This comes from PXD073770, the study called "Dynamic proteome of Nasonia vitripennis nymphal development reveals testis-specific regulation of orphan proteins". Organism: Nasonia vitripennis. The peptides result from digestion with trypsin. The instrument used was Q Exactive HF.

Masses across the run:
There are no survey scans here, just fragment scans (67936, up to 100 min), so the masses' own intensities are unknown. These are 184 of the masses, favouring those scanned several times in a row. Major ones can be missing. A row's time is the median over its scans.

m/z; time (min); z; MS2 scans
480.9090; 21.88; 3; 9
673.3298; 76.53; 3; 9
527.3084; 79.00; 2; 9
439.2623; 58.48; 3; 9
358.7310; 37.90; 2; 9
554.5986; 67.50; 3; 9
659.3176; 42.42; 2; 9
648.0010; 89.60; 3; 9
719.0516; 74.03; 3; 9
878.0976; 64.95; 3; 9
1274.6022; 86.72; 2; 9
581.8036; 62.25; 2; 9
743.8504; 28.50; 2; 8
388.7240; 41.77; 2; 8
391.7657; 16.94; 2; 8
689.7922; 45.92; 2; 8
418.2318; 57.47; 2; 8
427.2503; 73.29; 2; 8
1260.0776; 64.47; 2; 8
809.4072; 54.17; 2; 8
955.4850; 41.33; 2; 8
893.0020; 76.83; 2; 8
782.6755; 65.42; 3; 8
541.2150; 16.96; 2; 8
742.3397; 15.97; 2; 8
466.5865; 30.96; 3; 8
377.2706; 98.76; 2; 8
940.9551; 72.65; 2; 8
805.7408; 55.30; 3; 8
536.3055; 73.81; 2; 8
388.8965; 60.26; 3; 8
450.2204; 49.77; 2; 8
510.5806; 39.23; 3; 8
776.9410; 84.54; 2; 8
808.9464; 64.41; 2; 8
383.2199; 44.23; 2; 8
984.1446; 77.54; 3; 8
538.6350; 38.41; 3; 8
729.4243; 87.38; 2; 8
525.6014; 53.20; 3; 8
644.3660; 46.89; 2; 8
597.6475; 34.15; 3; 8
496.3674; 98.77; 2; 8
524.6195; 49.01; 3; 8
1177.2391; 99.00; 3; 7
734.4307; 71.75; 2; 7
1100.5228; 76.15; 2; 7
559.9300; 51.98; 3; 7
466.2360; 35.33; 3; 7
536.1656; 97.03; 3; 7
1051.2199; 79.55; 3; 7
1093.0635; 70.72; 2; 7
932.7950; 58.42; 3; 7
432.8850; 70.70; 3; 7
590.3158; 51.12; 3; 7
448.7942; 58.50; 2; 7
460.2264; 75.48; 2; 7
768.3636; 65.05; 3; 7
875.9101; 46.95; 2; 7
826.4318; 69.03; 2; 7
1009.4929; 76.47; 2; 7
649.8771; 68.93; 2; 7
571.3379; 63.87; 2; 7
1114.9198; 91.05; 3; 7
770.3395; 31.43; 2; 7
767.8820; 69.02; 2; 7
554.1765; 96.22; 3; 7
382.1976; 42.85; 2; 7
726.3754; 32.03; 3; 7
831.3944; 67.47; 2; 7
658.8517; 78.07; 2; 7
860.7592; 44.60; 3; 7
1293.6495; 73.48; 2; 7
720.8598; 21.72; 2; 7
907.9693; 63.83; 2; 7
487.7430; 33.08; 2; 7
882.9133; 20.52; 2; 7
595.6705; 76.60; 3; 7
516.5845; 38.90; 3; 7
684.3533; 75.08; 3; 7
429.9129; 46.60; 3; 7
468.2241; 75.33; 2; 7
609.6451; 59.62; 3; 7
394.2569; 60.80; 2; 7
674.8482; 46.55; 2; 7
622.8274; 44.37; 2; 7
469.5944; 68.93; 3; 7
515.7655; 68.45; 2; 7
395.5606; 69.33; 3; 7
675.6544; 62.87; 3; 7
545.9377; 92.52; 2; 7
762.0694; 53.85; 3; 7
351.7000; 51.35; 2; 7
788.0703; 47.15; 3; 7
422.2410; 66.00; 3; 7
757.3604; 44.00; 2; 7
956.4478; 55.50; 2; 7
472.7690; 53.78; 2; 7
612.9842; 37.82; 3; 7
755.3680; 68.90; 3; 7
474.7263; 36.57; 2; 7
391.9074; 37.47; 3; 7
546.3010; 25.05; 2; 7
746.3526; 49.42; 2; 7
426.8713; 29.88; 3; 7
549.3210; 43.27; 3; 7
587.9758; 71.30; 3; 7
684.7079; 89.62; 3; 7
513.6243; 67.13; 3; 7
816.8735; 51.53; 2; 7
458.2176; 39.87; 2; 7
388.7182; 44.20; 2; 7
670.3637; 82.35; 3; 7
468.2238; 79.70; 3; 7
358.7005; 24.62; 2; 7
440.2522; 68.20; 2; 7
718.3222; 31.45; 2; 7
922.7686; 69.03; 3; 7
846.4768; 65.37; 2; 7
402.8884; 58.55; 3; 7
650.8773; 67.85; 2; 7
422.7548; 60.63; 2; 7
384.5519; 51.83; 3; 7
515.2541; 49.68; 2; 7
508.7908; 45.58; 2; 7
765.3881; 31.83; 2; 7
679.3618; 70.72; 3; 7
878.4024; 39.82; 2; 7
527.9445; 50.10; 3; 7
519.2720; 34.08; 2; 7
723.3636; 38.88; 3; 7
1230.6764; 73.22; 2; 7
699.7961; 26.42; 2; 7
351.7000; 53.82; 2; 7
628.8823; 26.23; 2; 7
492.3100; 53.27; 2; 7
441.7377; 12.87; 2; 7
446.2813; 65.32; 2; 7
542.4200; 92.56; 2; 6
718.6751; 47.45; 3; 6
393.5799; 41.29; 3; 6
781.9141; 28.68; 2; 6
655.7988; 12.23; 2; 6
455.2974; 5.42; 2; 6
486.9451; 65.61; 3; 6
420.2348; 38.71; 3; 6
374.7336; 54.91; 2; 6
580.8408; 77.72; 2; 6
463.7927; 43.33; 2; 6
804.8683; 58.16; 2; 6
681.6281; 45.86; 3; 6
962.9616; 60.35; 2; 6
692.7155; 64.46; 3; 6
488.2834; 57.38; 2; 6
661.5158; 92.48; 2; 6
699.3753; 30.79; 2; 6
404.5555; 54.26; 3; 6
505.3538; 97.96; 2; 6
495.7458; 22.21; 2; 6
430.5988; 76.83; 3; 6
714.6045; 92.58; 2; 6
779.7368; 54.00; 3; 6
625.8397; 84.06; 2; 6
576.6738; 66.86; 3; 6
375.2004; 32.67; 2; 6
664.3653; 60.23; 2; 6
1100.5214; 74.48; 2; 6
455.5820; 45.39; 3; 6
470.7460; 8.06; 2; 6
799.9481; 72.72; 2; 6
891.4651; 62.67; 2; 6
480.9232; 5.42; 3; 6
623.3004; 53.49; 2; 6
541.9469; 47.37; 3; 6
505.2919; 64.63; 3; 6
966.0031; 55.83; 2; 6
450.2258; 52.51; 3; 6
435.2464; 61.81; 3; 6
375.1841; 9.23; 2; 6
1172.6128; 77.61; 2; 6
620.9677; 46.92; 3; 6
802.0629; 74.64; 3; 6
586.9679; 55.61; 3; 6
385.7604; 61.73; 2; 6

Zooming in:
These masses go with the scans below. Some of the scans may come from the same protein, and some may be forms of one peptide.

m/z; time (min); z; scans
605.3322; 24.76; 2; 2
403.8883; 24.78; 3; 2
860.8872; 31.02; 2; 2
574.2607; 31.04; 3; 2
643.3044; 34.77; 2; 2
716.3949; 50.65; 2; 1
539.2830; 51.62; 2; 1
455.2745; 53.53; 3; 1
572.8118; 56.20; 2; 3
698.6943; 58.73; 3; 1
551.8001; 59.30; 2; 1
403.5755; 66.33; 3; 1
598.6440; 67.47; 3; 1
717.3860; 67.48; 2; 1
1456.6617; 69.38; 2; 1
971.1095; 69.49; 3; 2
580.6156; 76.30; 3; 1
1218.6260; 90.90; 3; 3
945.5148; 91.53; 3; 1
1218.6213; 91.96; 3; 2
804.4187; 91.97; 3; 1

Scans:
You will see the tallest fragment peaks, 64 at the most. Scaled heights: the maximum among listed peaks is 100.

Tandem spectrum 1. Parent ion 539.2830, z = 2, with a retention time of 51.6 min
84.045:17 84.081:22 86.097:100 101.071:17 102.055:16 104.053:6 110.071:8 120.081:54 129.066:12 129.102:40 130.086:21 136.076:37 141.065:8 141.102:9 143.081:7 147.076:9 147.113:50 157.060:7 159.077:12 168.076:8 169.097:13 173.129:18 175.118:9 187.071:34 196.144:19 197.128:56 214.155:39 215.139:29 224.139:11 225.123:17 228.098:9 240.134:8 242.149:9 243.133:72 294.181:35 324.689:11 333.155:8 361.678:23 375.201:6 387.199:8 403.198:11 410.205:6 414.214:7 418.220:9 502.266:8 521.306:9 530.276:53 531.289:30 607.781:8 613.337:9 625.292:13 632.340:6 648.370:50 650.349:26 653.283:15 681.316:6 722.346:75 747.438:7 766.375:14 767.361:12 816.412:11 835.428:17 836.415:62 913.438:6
Proposed sequence: QLGEENLFK
How sure: 99%
Source protein: Phosphomannomutase (100121864, A0A7M7G6T3)
Labelled peaks: 84.05 = imm(E-H2O), 84.08 = imm(K-NH3), 86.10 = imm(L/I), 101.07 = a1, 102.06 = imm(E), 120.08 = imm(F), 129.10 = y1-H2O, 130.09 = y1-NH3, 147.11 = y1, 159.08 = int GE-CO, 187.07 = int GE, 214.16 = a2, 224.14 = b2-H2O, 225.12 = b2-NH3, 242.15 = b2, 294.18 = y2, 375.20 = int NLF, 410.21 = b4-H2O, 521.31 = y4, 530.28 = precursor-H2O++, 632.34 = y5-H2O, 650.35 = y5, 653.28 = b6-H2O, 766.38 = b7-H2O, 767.36 = b7-NH3, 836.42 = y7, 913.44 = b8-H2O

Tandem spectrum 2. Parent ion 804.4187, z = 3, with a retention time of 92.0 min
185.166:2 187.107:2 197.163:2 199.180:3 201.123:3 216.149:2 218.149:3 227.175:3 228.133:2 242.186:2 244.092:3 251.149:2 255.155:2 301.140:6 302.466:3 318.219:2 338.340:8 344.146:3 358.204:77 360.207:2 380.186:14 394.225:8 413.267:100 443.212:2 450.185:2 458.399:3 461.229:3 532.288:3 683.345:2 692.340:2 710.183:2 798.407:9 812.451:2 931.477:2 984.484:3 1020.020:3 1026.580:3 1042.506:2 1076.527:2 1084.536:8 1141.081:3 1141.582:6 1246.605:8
Proposed sequence: none found

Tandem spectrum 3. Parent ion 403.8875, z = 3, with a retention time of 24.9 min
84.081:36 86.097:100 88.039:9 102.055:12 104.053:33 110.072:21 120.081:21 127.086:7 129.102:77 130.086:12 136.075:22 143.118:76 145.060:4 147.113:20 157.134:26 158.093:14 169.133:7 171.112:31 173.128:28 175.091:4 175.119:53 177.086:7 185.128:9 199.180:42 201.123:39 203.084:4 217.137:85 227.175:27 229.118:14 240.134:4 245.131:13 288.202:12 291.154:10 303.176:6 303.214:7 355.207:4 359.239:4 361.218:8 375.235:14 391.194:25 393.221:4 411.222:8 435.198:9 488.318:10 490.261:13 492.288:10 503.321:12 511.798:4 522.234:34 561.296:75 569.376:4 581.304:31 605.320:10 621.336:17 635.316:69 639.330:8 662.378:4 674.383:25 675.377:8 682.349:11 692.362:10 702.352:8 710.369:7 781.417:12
Proposed sequence: VESLVTPEAHK
How sure: 99%
Source protein: DDHD domain-containing protein (A0A7M7GF13)
Labelled peaks: 84.08 = imm(K-NH3), 86.10 = imm(L/I), 102.06 = imm(E), 110.07 = imm(H), 129.10 = y1-H2O, 130.09 = y1-NH3, 147.11 = y1, 201.12 = a2, 229.12 = b2, 291.15 = y5++, 355.21 = y3, 411.22 = b4-H2O, 435.20 = int PEAH, 581.30 = y5, 682.35 = y6, 781.42 = y7

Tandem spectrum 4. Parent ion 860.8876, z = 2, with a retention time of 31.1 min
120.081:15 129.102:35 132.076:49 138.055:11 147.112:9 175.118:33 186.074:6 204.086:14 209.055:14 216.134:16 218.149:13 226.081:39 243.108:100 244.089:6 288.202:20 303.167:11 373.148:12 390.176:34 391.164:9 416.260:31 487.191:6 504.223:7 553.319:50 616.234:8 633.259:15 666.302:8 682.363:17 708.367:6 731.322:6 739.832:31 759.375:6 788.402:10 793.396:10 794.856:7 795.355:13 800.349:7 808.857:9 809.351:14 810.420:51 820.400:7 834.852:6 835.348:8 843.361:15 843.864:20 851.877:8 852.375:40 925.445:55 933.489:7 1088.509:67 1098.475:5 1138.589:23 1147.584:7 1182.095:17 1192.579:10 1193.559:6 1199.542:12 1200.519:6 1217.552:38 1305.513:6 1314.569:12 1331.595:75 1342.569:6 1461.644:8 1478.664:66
Proposed sequence: NQFNEYDQEHQIR
How sure: 99%
Source protein: Phosphomannomutase (100121864, A0A7M7G6T3)
Labelled peaks: 120.08 = imm(F), 175.12 = y1, 226.08 = b2-NH3, 243.11 = b2, 288.20 = y2, 373.15 = b3-NH3, 390.18 = b3, 416.26 = y3, 487.19 = b4-NH3, 504.22 = b4, 553.32 = y4, 616.23 = b5-NH3, 633.26 = b5, 666.30 = y10++, 682.36 = y5, 731.32 = y11-NH3++, 739.83 = y11++, 793.40 = y6-NH3, 794.86 = y12-H2O++, 795.36 = y12-NH3++, 810.42 = y6, 851.88 = precursor-H2O++, 852.38 = precursor-NH3++, 925.45 = y7, 1088.51 = y8, 1199.54 = y9-H2O, 1200.52 = y9-NH3, 1217.55 = y9, 1305.51 = b10, 1314.57 = y10-NH3, 1331.60 = y10, 1461.64 = y11-NH3, 1478.66 = y11

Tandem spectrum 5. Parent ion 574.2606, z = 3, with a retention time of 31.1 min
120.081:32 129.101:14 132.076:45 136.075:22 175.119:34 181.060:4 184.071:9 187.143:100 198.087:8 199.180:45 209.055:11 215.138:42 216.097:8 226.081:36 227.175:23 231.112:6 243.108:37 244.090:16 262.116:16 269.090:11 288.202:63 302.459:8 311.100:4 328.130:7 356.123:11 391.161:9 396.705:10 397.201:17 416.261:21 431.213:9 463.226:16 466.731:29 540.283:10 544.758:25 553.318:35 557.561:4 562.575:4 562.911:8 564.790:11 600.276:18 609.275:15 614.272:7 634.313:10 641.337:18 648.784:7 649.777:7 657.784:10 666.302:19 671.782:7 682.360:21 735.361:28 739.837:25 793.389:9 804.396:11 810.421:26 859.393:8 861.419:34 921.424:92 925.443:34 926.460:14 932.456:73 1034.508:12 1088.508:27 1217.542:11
The same neutral mass as scan 4, in a different charge state and at about the same time. Shared peaks include scan 4's y4, y5, y6, y7, y8, y9, y10++ and y11++.
Proposed sequence: NQFNEYDQEHQIR
How sure: 99%
Source protein: Phosphomannomutase (100121864, A0A7M7G6T3)
Labelled peaks: 120.08 = imm(F), 136.08 = imm(Y), 175.12 = y1, 216.10 = int NE-CO, 226.08 = b2-NH3, 243.11 = b2, 244.09 = int NE, 262.12 = int FN, 288.20 = y2, 391.16 = int FNE, 396.71 = y6-H2O++, 397.20 = y6-NH3++, 416.26 = y3, 463.23 = y7++, 544.76 = y8++, 553.32 = y4, 600.28 = y9-H2O++, 609.28 = y9++, 657.78 = y10-NH3++, 666.30 = y10++, 682.36 = y5, 739.84 = y11++, 793.39 = y6-NH3, 810.42 = y6, 925.44 = y7, 1088.51 = y8, 1217.54 = y9
Likely interfering peptide: TLAGYTHDLR [z=2] - 215.14 = b2, 641.34 = y5, 804.40 = y6, 859.39 = b8, 861.42 = y7, 932.46 = y8

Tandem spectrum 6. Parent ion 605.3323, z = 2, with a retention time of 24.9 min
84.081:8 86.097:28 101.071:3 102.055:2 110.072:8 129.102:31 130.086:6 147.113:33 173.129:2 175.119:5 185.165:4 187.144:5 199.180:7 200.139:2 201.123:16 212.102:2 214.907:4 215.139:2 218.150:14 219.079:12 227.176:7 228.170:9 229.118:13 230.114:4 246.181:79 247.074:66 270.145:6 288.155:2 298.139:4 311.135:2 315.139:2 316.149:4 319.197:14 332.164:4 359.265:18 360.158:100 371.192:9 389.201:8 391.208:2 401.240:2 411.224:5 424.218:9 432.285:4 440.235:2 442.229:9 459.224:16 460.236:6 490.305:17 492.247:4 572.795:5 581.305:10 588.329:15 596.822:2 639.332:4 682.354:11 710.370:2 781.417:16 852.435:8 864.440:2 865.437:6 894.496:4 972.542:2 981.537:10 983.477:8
Same neutral mass as scan 3, at another charge and at about the same time. Shared peaks include scan 3's b2, y1, y5, y6 and y7.
Proposed sequence: VESLVTPEAHK
How sure: 85%
Source protein: DDHD domain-containing protein (A0A7M7GF13)
Labelled peaks: 84.08 = imm(K-NH3), 86.10 = imm(L/I), 102.06 = imm(E), 110.07 = imm(H), 129.10 = y1-H2O, 130.09 = y1-NH3, 147.11 = y1, 201.12 = a2, 229.12 = b2, 288.16 = a3, 298.14 = b3-H2O, 316.15 = b3, 391.21 = y7++, 401.24 = int SLVT, 411.22 = b4-H2O, 581.31 = y5, 596.82 = precursor-NH3++, 682.35 = y6, 781.42 = y7, 894.50 = y8, 981.54 = y9
Likely interfering peptide: LLMAAAAQHQR [z=2] - 175.12 = y1, 227.18 = b2, 440.24 = y3, 639.33 = y5, 710.37 = y6, 983.48 = y9

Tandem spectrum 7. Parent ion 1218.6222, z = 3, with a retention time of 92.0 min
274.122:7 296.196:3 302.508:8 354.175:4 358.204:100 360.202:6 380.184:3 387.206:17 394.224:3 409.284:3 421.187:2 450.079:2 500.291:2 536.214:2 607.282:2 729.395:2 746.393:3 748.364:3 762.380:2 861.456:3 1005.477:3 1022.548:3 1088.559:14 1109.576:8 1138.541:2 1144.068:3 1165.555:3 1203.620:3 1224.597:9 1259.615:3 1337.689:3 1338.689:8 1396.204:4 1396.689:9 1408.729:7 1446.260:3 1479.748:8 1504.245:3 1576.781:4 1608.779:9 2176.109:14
Proposed sequence: IIC(cam)LFDVDGTLTQPQQTIEAALDSYIQDDLKK with an M+2 precursor
How sure: 90%
Source protein: Phosphomannomutase (100121864, A0A7M7G6T3)
Labelled peaks: 354.18 = int QPQ, 387.21 = b3, 421.19 = int C(cam)LF, 500.29 = b4, 536.21 = int C(cam)LFD, 746.39 = y6, 762.38 = b6, 861.46 = b7, 1022.55 = y8, 1088.56 = y19++, 1109.58 = y9, 1144.07 = y20-NH3++, 1224.60 = y10, 1337.69 = y11, 1338.69 = y24++, 1396.20 = y25++, 1408.73 = y12, 1479.75 = y13, 1576.78 = y28++, 2176.11 = y19

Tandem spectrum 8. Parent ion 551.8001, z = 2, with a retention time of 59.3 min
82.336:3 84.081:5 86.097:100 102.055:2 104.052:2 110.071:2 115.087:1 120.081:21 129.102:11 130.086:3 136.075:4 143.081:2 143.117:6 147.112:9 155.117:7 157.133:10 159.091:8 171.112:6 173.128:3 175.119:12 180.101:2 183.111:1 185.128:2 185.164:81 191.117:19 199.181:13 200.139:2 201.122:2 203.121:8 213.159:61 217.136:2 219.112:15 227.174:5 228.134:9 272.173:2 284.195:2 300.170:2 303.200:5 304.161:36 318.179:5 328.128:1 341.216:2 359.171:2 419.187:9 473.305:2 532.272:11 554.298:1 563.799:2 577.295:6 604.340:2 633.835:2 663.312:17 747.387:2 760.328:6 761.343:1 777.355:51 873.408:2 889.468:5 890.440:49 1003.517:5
Proposed sequence: VLINMIDER
How sure: 99%
Source protein: Phosphomannomutase (100121864, A0A7M7G6T3)
Labelled peaks: 86.10 = imm(L/I), 102.06 = imm(E), 104.05 = imm(M), 175.12 = y1, 185.16 = a2, 199.18 = int LI-CO, 200.14 = int IN-CO, 213.16 = b2, 227.17 = int LI, 228.13 = int IN, 304.16 = y2, 341.22 = int LIN, 359.17 = int INM, 419.19 = y3, 532.27 = y4, 554.30 = b5-NH3, 663.31 = y5, 760.33 = y6-NH3, 777.36 = y6, 873.41 = y7-NH3, 890.44 = y7, 1003.52 = y8

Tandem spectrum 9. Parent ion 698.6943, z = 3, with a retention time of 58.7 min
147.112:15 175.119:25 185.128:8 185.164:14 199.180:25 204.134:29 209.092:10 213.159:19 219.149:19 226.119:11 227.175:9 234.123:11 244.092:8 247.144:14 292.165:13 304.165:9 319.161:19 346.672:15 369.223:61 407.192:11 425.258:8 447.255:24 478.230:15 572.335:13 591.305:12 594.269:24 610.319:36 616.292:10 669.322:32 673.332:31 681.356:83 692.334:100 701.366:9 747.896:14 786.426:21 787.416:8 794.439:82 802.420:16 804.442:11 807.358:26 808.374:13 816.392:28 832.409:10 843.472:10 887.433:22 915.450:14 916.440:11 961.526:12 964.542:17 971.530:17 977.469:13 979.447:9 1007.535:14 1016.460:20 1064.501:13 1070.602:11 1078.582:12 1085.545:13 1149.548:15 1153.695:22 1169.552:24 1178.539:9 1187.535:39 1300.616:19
Proposed sequence: KYDYVFAENGLIAYKDGK
How sure: 90%
Source protein: Phosphomannomutase (100121864, A0A7M7G6T3)
Labelled peaks: 147.11 = y1, 185.13 = int IA, 199.18 = int LI-CO, 204.13 = y2, 219.15 = int VF-CO, 227.18 = int LI, 244.09 = int EN, 247.14 = int VF, 292.17 = b2, 319.16 = y3, 407.19 = b3, 447.26 = y4, 478.23 = int AYKD, 594.27 = b10++, 610.32 = y5, 669.32 = b5, 681.36 = y6, 794.44 = y7, 816.39 = b6, 887.43 = b7, 964.54 = y9, 1078.58 = y10, 1187.54 = b10, 1300.62 = b11
Likely interfering peptide: KC(cam)AEAILENSGLDPEQYR [z=3] - 175.12 = y1, 673.33 = b6, 692.33 = y5, 807.36 = y6, 977.47 = y8, 1064.50 = y9, 1178.54 = y10

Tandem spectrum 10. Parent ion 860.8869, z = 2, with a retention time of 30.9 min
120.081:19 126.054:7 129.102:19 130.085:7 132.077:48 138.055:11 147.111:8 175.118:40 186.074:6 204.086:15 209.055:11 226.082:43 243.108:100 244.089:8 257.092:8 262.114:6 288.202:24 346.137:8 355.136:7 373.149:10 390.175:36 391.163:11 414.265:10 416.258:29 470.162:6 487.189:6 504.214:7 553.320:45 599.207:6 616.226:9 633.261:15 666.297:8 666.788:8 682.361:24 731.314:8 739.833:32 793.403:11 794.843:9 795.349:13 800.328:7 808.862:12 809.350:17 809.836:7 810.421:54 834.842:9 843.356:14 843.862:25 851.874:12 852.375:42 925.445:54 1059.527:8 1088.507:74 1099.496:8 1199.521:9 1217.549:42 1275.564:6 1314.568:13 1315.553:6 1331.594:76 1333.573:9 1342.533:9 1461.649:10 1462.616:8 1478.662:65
The same neutral mass as scan 5, at another charge and at about the same time. The peaks in common include that scan's y4, y5, y6, y7, y8, y9, y10++ and y11++.
Proposed sequence: NQFNEYDQEHQIR
How sure: 99%
Source protein: Phosphomannomutase (100121864, A0A7M7G6T3)
Labelled peaks: 120.08 = imm(F), 175.12 = y1, 226.08 = b2-NH3, 243.11 = b2, 288.20 = y2, 373.15 = b3-NH3, 390.18 = b3, 391.16 = int FNE, 416.26 = y3, 487.19 = b4-NH3, 504.21 = b4, 553.32 = y4, 633.26 = b5, 666.30 = y10++, 682.36 = y5, 731.31 = y11-NH3++, 739.83 = y11++, 795.35 = y12-NH3++, 810.42 = y6, 851.87 = precursor-H2O++, 852.38 = precursor-NH3++, 925.45 = y7, 1088.51 = y8, 1217.55 = y9, 1314.57 = y10-NH3, 1331.59 = y10, 1478.66 = y11

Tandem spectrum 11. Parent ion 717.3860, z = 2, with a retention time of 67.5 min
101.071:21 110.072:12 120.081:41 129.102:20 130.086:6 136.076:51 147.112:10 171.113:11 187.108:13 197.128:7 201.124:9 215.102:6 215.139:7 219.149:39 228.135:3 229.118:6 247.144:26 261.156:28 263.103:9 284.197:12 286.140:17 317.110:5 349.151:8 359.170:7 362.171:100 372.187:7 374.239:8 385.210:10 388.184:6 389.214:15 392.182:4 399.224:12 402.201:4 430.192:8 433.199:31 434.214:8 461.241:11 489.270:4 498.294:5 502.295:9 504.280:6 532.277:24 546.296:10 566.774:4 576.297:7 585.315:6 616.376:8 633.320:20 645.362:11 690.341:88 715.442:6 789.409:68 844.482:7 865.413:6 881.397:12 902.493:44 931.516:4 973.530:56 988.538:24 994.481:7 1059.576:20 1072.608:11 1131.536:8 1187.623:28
Proposed sequence: VFDVAIVGGSDINK
How sure: 99%
Source protein: Phosphomannomutase (100121864, A0A7M7G6T3)
Labelled peaks: 120.08 = imm(F), 129.10 = y1-H2O, 130.09 = y1-NH3, 147.11 = y1, 171.11 = int VA, 187.11 = int DV-CO, 201.12 = int DI-CO, 215.10 = int DV, 219.15 = a2, 228.14 = int IN, 229.12 = int DI, 247.14 = b2, 261.16 = y2, 263.10 = int FD, 284.20 = int VAI, 286.14 = int DVA, 317.11 = int GGSD, 362.17 = b3, 374.24 = y3, 399.22 = int DVAI, 430.19 = int SDIN, 461.24 = b4, 489.27 = y4, 504.28 = a5, 532.28 = b5, 576.30 = y5, 585.32 = y12-H2O++, 633.32 = y6, 645.36 = b6, 690.34 = y7, 789.41 = y8, 902.49 = y9, 973.53 = y10, 1072.61 = y11, 1187.62 = y12
Likely interfering peptide: YGQYIDYIHISDQYSGPK [z=3] - 349.15 = b3, 881.40 = y8, 994.48 = y9, 1131.54 = y10

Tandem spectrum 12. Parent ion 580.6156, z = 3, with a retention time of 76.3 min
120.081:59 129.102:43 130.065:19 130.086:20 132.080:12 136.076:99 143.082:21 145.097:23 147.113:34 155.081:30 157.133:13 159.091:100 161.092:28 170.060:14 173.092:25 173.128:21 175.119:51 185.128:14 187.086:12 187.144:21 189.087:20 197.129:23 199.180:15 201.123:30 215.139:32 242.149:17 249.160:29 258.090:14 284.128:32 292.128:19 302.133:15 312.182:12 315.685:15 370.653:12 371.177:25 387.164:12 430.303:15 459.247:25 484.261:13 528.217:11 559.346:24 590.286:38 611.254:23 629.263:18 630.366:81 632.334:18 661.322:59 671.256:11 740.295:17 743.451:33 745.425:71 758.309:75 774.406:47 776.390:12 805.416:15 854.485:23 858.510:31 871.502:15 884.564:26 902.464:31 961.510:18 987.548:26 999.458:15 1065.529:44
Proposed sequence: STWNSVYQLAMFHR
How sure: 99%
Source protein: DDHD domain-containing protein (A0A7M7GF13)
Labelled peaks: 120.08 = imm(F), 136.08 = imm(Y), 159.09 = imm(W), 161.09 = a2, 175.12 = y1, 189.09 = b2, 312.18 = y2, 459.25 = y3, 590.29 = y4, 661.32 = y5, 774.41 = y6, 902.46 = y7, 1065.53 = y8
Likely interfering peptide: ATELWEAIVK [z=2] - 147.11 = y1, 173.09 = b2, 302.13 = b3, 430.30 = y4, 559.35 = y5, 745.43 = y6, 858.51 = y7, 987.55 = y8

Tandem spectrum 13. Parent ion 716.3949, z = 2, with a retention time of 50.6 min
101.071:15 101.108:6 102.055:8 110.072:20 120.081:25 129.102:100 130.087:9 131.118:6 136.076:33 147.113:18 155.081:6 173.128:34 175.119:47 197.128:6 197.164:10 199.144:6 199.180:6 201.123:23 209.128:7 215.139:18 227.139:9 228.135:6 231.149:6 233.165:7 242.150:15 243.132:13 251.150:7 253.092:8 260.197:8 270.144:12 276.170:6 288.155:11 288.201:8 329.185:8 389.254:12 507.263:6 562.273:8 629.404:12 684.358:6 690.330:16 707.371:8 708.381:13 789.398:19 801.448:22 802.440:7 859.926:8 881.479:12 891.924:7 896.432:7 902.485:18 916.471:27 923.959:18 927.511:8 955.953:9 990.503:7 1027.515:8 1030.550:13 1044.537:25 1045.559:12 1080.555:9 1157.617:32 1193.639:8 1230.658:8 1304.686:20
Proposed sequence: SISLQLVQSHYR with an M+1 precursor
How sure: 99%
Source protein: DDHD domain-containing protein (A0A7M7GF13)
Labelled peaks: 101.07 = imm(Q), 110.07 = imm(H), 136.08 = imm(Y), 173.13 = a2, 175.12 = y1, 201.12 = b2, 270.14 = b3-H2O, 288.16 = b3, 507.26 = y8-NH3++, 562.27 = y4, 690.33 = y5, 707.37 = precursor-NH3++, 789.40 = y6, 902.49 = y7, 1030.55 = y8, 1230.66 = y10

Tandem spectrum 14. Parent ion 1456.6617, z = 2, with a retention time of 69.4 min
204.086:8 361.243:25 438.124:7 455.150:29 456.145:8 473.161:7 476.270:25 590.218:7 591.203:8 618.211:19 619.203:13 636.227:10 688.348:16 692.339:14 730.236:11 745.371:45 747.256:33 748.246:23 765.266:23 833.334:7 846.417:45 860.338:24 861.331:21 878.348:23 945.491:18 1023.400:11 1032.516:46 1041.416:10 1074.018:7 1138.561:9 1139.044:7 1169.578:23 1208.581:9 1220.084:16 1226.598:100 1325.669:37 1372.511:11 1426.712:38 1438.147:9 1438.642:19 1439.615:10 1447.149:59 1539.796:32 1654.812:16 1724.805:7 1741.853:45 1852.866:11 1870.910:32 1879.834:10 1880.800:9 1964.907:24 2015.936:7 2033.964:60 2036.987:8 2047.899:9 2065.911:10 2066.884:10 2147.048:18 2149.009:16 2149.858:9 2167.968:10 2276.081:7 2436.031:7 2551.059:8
Proposed sequence: EGGNDYEIYESDLTVGHSVTGPDDTLK with an M+1 precursor
How sure: 99%
Source protein: Phosphomannomutase (100121864, A0A7M7G6T3)
Labelled peaks: 361.24 = y3, 455.15 = b5-H2O, 473.16 = b5, 476.27 = y4, 618.21 = b6-H2O, 619.20 = b6-NH3, 636.23 = b6, 688.35 = y6, 745.37 = y7, 747.26 = b7-H2O, 748.25 = b7-NH3, 765.27 = b7, 846.42 = y8, 860.34 = b8-H2O, 861.33 = b8-NH3, 878.35 = b8, 945.49 = y9, 1023.40 = b9-H2O, 1032.52 = y10, 1041.42 = b9, 1074.02 = y20++, 1169.58 = y11, 1208.58 = y12-H2O, 1220.08 = y22++, 1226.60 = y12, 1325.67 = y13, 1372.51 = b12, 1426.71 = y14, 1447.15 = precursor-H2O++, 1539.80 = y15, 1654.81 = y16, 1741.85 = y17, 1852.87 = y18-H2O, 1870.91 = y18, 2015.94 = y19-H2O, 2033.96 = y19, 2047.90 = b19-H2O, 2065.91 = b19, 2147.05 = y20, 2276.08 = y21, 2436.03 = b23, 2551.06 = b24

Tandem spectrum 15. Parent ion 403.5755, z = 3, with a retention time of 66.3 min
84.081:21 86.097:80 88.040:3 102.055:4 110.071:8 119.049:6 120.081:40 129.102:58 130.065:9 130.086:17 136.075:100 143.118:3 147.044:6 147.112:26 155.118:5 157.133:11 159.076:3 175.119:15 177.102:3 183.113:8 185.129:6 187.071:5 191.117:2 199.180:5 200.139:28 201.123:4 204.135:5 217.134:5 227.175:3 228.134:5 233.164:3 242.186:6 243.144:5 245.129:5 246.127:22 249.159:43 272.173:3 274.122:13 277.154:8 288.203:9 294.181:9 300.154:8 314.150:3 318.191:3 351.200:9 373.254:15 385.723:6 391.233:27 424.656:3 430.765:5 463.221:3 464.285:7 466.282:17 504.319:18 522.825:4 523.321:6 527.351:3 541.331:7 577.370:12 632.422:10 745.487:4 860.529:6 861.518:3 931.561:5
Proposed sequence: YIADLKLPFK with an M+1 precursor
How sure: 99%
Source protein: Phosphomannomutase (100121864, A0A7M7G6T3)
Labelled peaks: 84.08 = imm(K-NH3), 86.10 = imm(L/I), 88.04 = imm(D), 120.08 = imm(F), 129.10 = y1-H2O, 130.09 = y1-NH3, 136.08 = imm(Y), 147.11 = y1, 157.13 = int IA-CO, 159.08 = int AD-CO, 185.13 = int IA, 187.07 = int AD, 217.13 = int PF-CO, 242.19 = int LK, 245.13 = int PF, 249.16 = a2, 277.15 = b2, 294.18 = y2, 300.15 = int IAD, 373.25 = y6++, 391.23 = y3, 430.77 = y7++, 463.22 = b4, 466.28 = y8++, 504.32 = y4, 522.83 = y9++, 632.42 = y5, 745.49 = y6, 860.53 = y7, 931.56 = y8

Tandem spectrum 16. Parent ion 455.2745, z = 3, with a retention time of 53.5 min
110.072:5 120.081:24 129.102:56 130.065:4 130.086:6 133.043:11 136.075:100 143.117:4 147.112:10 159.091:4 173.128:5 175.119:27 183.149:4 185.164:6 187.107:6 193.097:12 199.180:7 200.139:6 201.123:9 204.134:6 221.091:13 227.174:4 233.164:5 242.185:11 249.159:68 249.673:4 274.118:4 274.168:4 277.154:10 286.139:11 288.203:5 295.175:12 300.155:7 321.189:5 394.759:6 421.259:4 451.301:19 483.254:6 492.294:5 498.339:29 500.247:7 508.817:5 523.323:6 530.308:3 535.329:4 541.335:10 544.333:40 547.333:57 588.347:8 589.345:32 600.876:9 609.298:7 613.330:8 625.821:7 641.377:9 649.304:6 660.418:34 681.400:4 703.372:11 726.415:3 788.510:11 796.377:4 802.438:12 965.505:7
Proposed sequence: YIADLKLPFKR
How sure: 99%
Source protein: Phosphomannomutase (100121864, A0A7M7G6T3)
Labelled peaks: 120.08 = imm(F), 136.08 = imm(Y), 175.12 = y1, 242.19 = int LK, 249.16 = a2, 274.17 = y4++, 277.15 = b2, 300.16 = int IAD, 394.76 = y6++, 451.30 = y7++, 508.82 = y8++, 530.31 = y4-NH3, 535.33 = y9-H2O++, 544.33 = y9++, 547.33 = y4, 600.88 = y10++, 660.42 = y5, 788.51 = y6
Likely interfering peptide: IGDLYVDLRDGK [z=3] - 147.11 = y1, 204.13 = y2, 286.14 = b3, 588.35 = y5, 703.37 = y6, 802.44 = y7, 965.51 = y8

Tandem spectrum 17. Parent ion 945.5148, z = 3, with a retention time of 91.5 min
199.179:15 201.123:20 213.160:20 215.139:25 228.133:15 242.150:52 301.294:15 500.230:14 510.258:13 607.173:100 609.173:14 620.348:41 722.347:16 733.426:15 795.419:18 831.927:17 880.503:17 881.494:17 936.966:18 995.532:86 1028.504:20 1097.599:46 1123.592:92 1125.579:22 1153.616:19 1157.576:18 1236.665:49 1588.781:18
Proposed sequence: KLPSETIQSIIGEEALQDFINFALR with an M+2 precursor
How sure: 90%
Source protein: Phosphomannomutase (100121864, A0A7M7G6T3)
Labelled peaks: 201.12 = int SI, 215.14 = int TI, 228.13 = int IN, 242.15 = int IQ, 620.35 = y5, 733.43 = y6, 880.50 = y7, 995.53 = y8, 1097.60 = b10, 1123.59 = y9, 1236.67 = y10

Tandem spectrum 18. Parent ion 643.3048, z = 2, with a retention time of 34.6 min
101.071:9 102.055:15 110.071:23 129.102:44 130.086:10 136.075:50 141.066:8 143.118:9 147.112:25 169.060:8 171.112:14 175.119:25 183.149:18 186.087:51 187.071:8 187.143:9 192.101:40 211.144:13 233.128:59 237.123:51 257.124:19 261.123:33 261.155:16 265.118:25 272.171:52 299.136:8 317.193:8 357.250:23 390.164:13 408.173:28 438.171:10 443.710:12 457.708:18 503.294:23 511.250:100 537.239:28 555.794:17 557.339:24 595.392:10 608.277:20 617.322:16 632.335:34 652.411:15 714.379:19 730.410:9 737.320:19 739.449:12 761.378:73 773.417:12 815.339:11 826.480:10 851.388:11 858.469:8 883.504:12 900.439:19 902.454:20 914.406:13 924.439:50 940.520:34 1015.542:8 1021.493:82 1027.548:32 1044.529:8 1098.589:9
Proposed sequence: YTPYEESVAAR
How sure: 99%
Source protein: DDHD domain-containing protein (A0A7M7GF13)
Labelled peaks: 102.06 = imm(E), 136.08 = imm(Y), 175.12 = y1, 237.12 = a2, 265.12 = b2, 317.19 = y3, 390.16 = int PYE, 503.29 = y5, 511.25 = y9++, 632.34 = y6, 761.38 = y7, 924.44 = y8, 1021.49 = y9
Likely interfering peptide: HNDAVAEM(ox)GEQIDQLNK [z=3] - 147.11 = y1, 261.16 = y2, 438.17 = b4, 537.24 = b5, 608.28 = b6, 617.32 = y5, 730.41 = y6, 737.32 = b7, 858.47 = y7, 1044.53 = y9

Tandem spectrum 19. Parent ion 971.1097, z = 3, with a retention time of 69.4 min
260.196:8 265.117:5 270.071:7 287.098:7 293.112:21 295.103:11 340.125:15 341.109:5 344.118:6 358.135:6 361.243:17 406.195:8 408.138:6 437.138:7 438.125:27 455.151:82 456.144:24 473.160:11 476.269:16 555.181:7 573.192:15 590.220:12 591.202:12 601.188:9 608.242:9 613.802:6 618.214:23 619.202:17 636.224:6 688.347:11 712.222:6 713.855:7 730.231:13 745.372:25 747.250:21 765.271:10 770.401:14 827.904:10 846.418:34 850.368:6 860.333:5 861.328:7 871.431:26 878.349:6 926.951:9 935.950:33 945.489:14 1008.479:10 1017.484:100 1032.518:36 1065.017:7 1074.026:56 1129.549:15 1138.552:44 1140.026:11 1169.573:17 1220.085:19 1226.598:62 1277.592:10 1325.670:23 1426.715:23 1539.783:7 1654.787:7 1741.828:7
Proposed sequence: EGGNDYEIYESDLTVGHSVTGPDDTLK
How sure: 99%
Source protein: Phosphomannomutase (100121864, A0A7M7G6T3)
Labelled peaks: 260.20 = y2, 265.12 = int YE-CO, 287.10 = int GND, 293.11 = int YE, 340.13 = b4-H2O, 341.11 = b4-NH3, 344.12 = int GGND, 358.14 = b4, 361.24 = y3, 406.20 = int YEI, 408.14 = int DYE, 455.15 = b5-H2O, 473.16 = b5, 476.27 = y4, 613.80 = y12++, 618.21 = b6-H2O, 619.20 = b6-NH3, 636.22 = b6, 688.35 = y6, 713.86 = y14++, 745.37 = y7, 747.25 = b7-H2O, 765.27 = b7, 770.40 = y15++, 846.42 = y8, 860.33 = b8-H2O, 861.33 = b8-NH3, 871.43 = y17++, 878.35 = b8, 926.95 = y18-H2O++, 935.95 = y18++, 945.49 = y9, 1008.48 = y19-H2O++, 1017.48 = y19++, 1032.52 = y10, 1065.02 = y20-H2O++, 1074.03 = y20++, 1129.55 = y21-H2O++, 1138.55 = y21++, 1169.57 = y11, 1220.09 = y22++, 1226.60 = y12, 1277.59 = y23++, 1325.67 = y13, 1426.72 = y14, 1539.78 = y15

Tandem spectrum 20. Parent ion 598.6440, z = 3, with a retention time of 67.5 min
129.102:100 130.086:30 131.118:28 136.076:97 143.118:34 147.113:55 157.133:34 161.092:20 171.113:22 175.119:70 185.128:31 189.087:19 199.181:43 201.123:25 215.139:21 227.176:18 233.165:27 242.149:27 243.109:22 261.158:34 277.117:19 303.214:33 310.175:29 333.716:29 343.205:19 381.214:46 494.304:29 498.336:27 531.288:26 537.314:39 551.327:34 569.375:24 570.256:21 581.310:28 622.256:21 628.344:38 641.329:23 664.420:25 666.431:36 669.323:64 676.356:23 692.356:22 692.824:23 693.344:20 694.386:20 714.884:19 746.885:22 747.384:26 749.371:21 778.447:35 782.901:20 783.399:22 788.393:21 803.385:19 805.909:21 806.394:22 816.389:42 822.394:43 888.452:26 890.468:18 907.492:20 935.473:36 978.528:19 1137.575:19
Relative to scan 9, the neutral mass is about 300.15 Da lighter. The peaks in common include scan 9's b5, b6 and y1. Moved by the same mass: that scan's y5 to 310.18 (y2 here), y6 to 381.21 (y3 here), y10 to 778.45 (y7 here).
Proposed sequence: KYDYVFAENGLIAYK
How sure: 99%
Source protein: Phosphomannomutase (100121864, A0A7M7G6T3)
Labelled peaks: 129.10 = y1-H2O, 130.09 = y1-NH3, 136.08 = imm(Y), 147.11 = y1, 277.12 = b4-NH3++, 310.18 = y2, 381.21 = y3, 494.30 = y4, 570.26 = b4, 641.33 = a5, 669.32 = b5, 778.45 = y7, 788.39 = a6, 816.39 = b6, 890.47 = y8-NH3, 907.49 = y8, 978.53 = y9

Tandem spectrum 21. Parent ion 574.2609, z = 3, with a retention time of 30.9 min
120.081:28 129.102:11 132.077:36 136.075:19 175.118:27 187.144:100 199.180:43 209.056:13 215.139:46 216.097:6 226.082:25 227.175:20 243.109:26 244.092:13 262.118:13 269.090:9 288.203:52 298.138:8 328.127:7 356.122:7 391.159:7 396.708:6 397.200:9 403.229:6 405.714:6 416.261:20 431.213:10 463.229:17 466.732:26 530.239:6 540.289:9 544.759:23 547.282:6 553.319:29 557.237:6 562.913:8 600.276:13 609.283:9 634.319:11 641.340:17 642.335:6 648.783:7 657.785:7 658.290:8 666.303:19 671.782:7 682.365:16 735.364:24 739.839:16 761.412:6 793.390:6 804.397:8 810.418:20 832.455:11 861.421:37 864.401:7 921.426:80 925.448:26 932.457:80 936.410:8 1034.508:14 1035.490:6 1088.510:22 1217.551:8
The same neutral mass as scan 4, at another charge and at about the same time. The peaks in common include that scan's y4, y5, y6, y7, y8, y9, y10++ and y11++.
Proposed sequence: NQFNEYDQEHQIR
How sure: 99%
Source protein: Phosphomannomutase (100121864, A0A7M7G6T3)
Labelled peaks: 120.08 = imm(F), 136.08 = imm(Y), 175.12 = y1, 226.08 = b2-NH3, 243.11 = b2, 288.20 = y2, 391.16 = int FNE, 396.71 = y6-H2O++, 397.20 = y6-NH3++, 405.71 = y6++, 416.26 = y3, 463.23 = y7++, 544.76 = y8++, 553.32 = y4, 600.28 = y9-H2O++, 609.28 = y9++, 657.79 = y10-NH3++, 658.29 = y10-NH3++ M+1, 666.30 = y10++, 682.37 = y5, 739.84 = y11++, 793.39 = y6-NH3, 810.42 = y6, 925.45 = y7, 1088.51 = y8, 1217.55 = y9
Likely interfering peptide: TLAGYTHDLR [z=2] - 215.14 = b2, 403.23 = y3, 540.29 = y4, 641.34 = y5, 804.40 = y6, 861.42 = y7, 932.46 = y8

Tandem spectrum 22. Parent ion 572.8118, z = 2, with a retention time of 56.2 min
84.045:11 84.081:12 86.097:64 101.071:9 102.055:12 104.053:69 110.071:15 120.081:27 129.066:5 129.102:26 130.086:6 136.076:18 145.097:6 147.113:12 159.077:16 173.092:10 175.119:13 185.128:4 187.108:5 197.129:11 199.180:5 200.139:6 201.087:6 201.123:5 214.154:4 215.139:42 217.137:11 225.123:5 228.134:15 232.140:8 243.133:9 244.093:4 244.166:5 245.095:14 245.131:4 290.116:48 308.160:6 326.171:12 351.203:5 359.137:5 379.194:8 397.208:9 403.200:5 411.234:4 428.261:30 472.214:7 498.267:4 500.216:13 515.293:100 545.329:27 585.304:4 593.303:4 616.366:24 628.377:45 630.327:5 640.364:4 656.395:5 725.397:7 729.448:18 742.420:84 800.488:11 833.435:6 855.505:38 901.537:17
Proposed sequence: TGMLNISPVGR
How sure: 99%
Source protein: Phosphomannomutase (100121864, A0A7M7G6T3)
Labelled peaks: 86.10 = imm(L/I), 104.05 = imm(M), 159.08 = b2, 175.12 = y1, 197.13 = int PV, 200.14 = int LN-CO, 201.12 = int IS, 217.14 = int ML-CO, 228.13 = int LN, 232.14 = y2, 245.13 = int ML, 290.12 = b3, 403.20 = b4, 411.23 = y4-NH3, 428.26 = y4, 498.27 = y5-NH3, 500.22 = b5-NH3, 515.29 = y5, 628.38 = y6, 630.33 = b6, 725.40 = y7-NH3, 742.42 = y7, 855.51 = y8
Likely interfering peptide: EITALAPSTIK [z=2] - 147.11 = y1, 243.13 = b2, 545.33 = y5, 616.37 = y6, 729.45 = y7, 800.49 = y8, 901.54 = y9

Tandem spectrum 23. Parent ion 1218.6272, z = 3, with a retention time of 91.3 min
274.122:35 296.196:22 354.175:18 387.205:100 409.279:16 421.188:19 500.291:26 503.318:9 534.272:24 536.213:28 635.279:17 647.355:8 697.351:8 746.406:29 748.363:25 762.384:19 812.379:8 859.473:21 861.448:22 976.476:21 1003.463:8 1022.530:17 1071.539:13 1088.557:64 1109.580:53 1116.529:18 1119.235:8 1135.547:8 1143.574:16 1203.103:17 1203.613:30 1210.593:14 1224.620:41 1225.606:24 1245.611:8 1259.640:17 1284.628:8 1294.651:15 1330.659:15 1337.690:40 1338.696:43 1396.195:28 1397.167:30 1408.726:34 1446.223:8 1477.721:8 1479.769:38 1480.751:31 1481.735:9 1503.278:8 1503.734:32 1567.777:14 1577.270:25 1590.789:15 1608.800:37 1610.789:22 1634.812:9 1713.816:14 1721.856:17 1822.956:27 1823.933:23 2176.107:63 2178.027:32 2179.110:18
Proposed sequence: IIC(cam)LFDVDGTLTQPQQTIEAALDSYIQDDLKK with an M+2 precursor
How sure: 85%
Other possibilities: IIC(cam)LFDVDGTLTQ(deam)PQQTIEAALDSYIQDDLKK with an M+1 precursor, probability 15%
A deamidated peptide is hard to tell from a heavier isotope of the unmodified one.
Source protein: Phosphomannomutase (100121864, A0A7M7G6T3)
Labelled peaks for the leading candidate: 274.12 = int IC(cam), 354.18 = int QPQ, 387.21 = b3, 421.19 = int C(cam)LF, 500.29 = b4, 503.32 = y4, 534.27 = int IC(cam)LF, 536.21 = int C(cam)LFD, 647.36 = b5, 697.35 = int PQQTIE, 746.41 = y6, 762.38 = b6, 859.47 = y7, 861.45 = b7, 976.48 = b8, 1088.56 = y19++, 1109.58 = y9, 1116.53 = b10-H2O, 1143.57 = y20-H2O++, 1203.10 = y21++, 1203.61 = y21++ M+1, 1224.62 = y10, 1259.64 = y22++, 1330.66 = b12-H2O, 1337.69 = y11, 1338.70 = y24++, 1396.20 = y25++, 1408.73 = y12, 1479.77 = y13, 1567.78 = y28-H2O++, 1590.79 = y14-H2O, 1608.80 = y14, 1822.96 = y16, 2176.11 = y19

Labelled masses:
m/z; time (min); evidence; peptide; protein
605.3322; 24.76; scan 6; VESLVTPEAHK; DDHD domain-containing protein (A0A7M7GF13)
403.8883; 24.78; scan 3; VESLVTPEAHK; DDHD domain-containing protein (A0A7M7GF13)
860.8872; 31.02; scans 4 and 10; NQFNEYDQEHQIR; Phosphomannomutase (A0A7M7G6T3)
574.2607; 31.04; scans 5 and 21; NQFNEYDQEHQIR; Phosphomannomutase (A0A7M7G6T3)
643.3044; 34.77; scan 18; YTPYEESVAAR; DDHD domain-containing protein (A0A7M7GF13)
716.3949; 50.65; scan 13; SISLQLVQSHYR with an M+1 precursor; DDHD domain-containing protein (A0A7M7GF13)
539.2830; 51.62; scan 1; QLGEENLFK; Phosphomannomutase (A0A7M7G6T3)
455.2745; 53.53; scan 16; YIADLKLPFKR; Phosphomannomutase (A0A7M7G6T3)
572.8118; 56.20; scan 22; TGMLNISPVGR; Phosphomannomutase (A0A7M7G6T3)
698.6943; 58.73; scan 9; KYDYVFAENGLIAYKDGK; Phosphomannomutase (A0A7M7G6T3)
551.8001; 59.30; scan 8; VLINMIDER; Phosphomannomutase (A0A7M7G6T3)
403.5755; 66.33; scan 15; YIADLKLPFK with an M+1 precursor; Phosphomannomutase (A0A7M7G6T3)
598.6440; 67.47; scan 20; KYDYVFAENGLIAYK; Phosphomannomutase (A0A7M7G6T3)
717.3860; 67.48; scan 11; VFDVAIVGGSDINK; Phosphomannomutase (A0A7M7G6T3)
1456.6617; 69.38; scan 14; EGGNDYEIYESDLTVGHSVTGPDDTLK with an M+1 precursor; Phosphomannomutase (A0A7M7G6T3)
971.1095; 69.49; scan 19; EGGNDYEIYESDLTVGHSVTGPDDTLK; Phosphomannomutase (A0A7M7G6T3)
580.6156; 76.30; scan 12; STWNSVYQLAMFHR; DDHD domain-containing protein (A0A7M7GF13)
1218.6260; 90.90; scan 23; IIC(cam)LFDVDGTLTQPQQTIEAALDSYIQDDLKK with an M+2 precursor; Phosphomannomutase (A0A7M7G6T3)
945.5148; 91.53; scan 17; KLPSETIQSIIGEEALQDFINFALR with an M+2 precursor; Phosphomannomutase (A0A7M7G6T3)
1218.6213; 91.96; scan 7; IIC(cam)LFDVDGTLTQPQQTIEAALDSYIQDDLKK with an M+2 precursor; Phosphomannomutase (A0A7M7G6T3)
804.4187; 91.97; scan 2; unassigned; -

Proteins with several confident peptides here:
- Scans 1, 4, 5, 7, 8, 9, 10, 11, 14, 15, 16, 17, 19, 20, 21, 22 and 23: 12 peptides of Phosphomannomutase (100121864, A0A7M7G6T3). These scans cover residues 5-50, 54-116, 124-134, 142-154, 211-237 and 241-249 of its 262 residues.
- Scans 3, 6, 12, 13 and 18: 4 peptides of DDHD domain-containing protein (A0A7M7GF13). These scans cover residues 820-830, 948-959, 1186-1196 and 1236-1249 of its 1407 residues.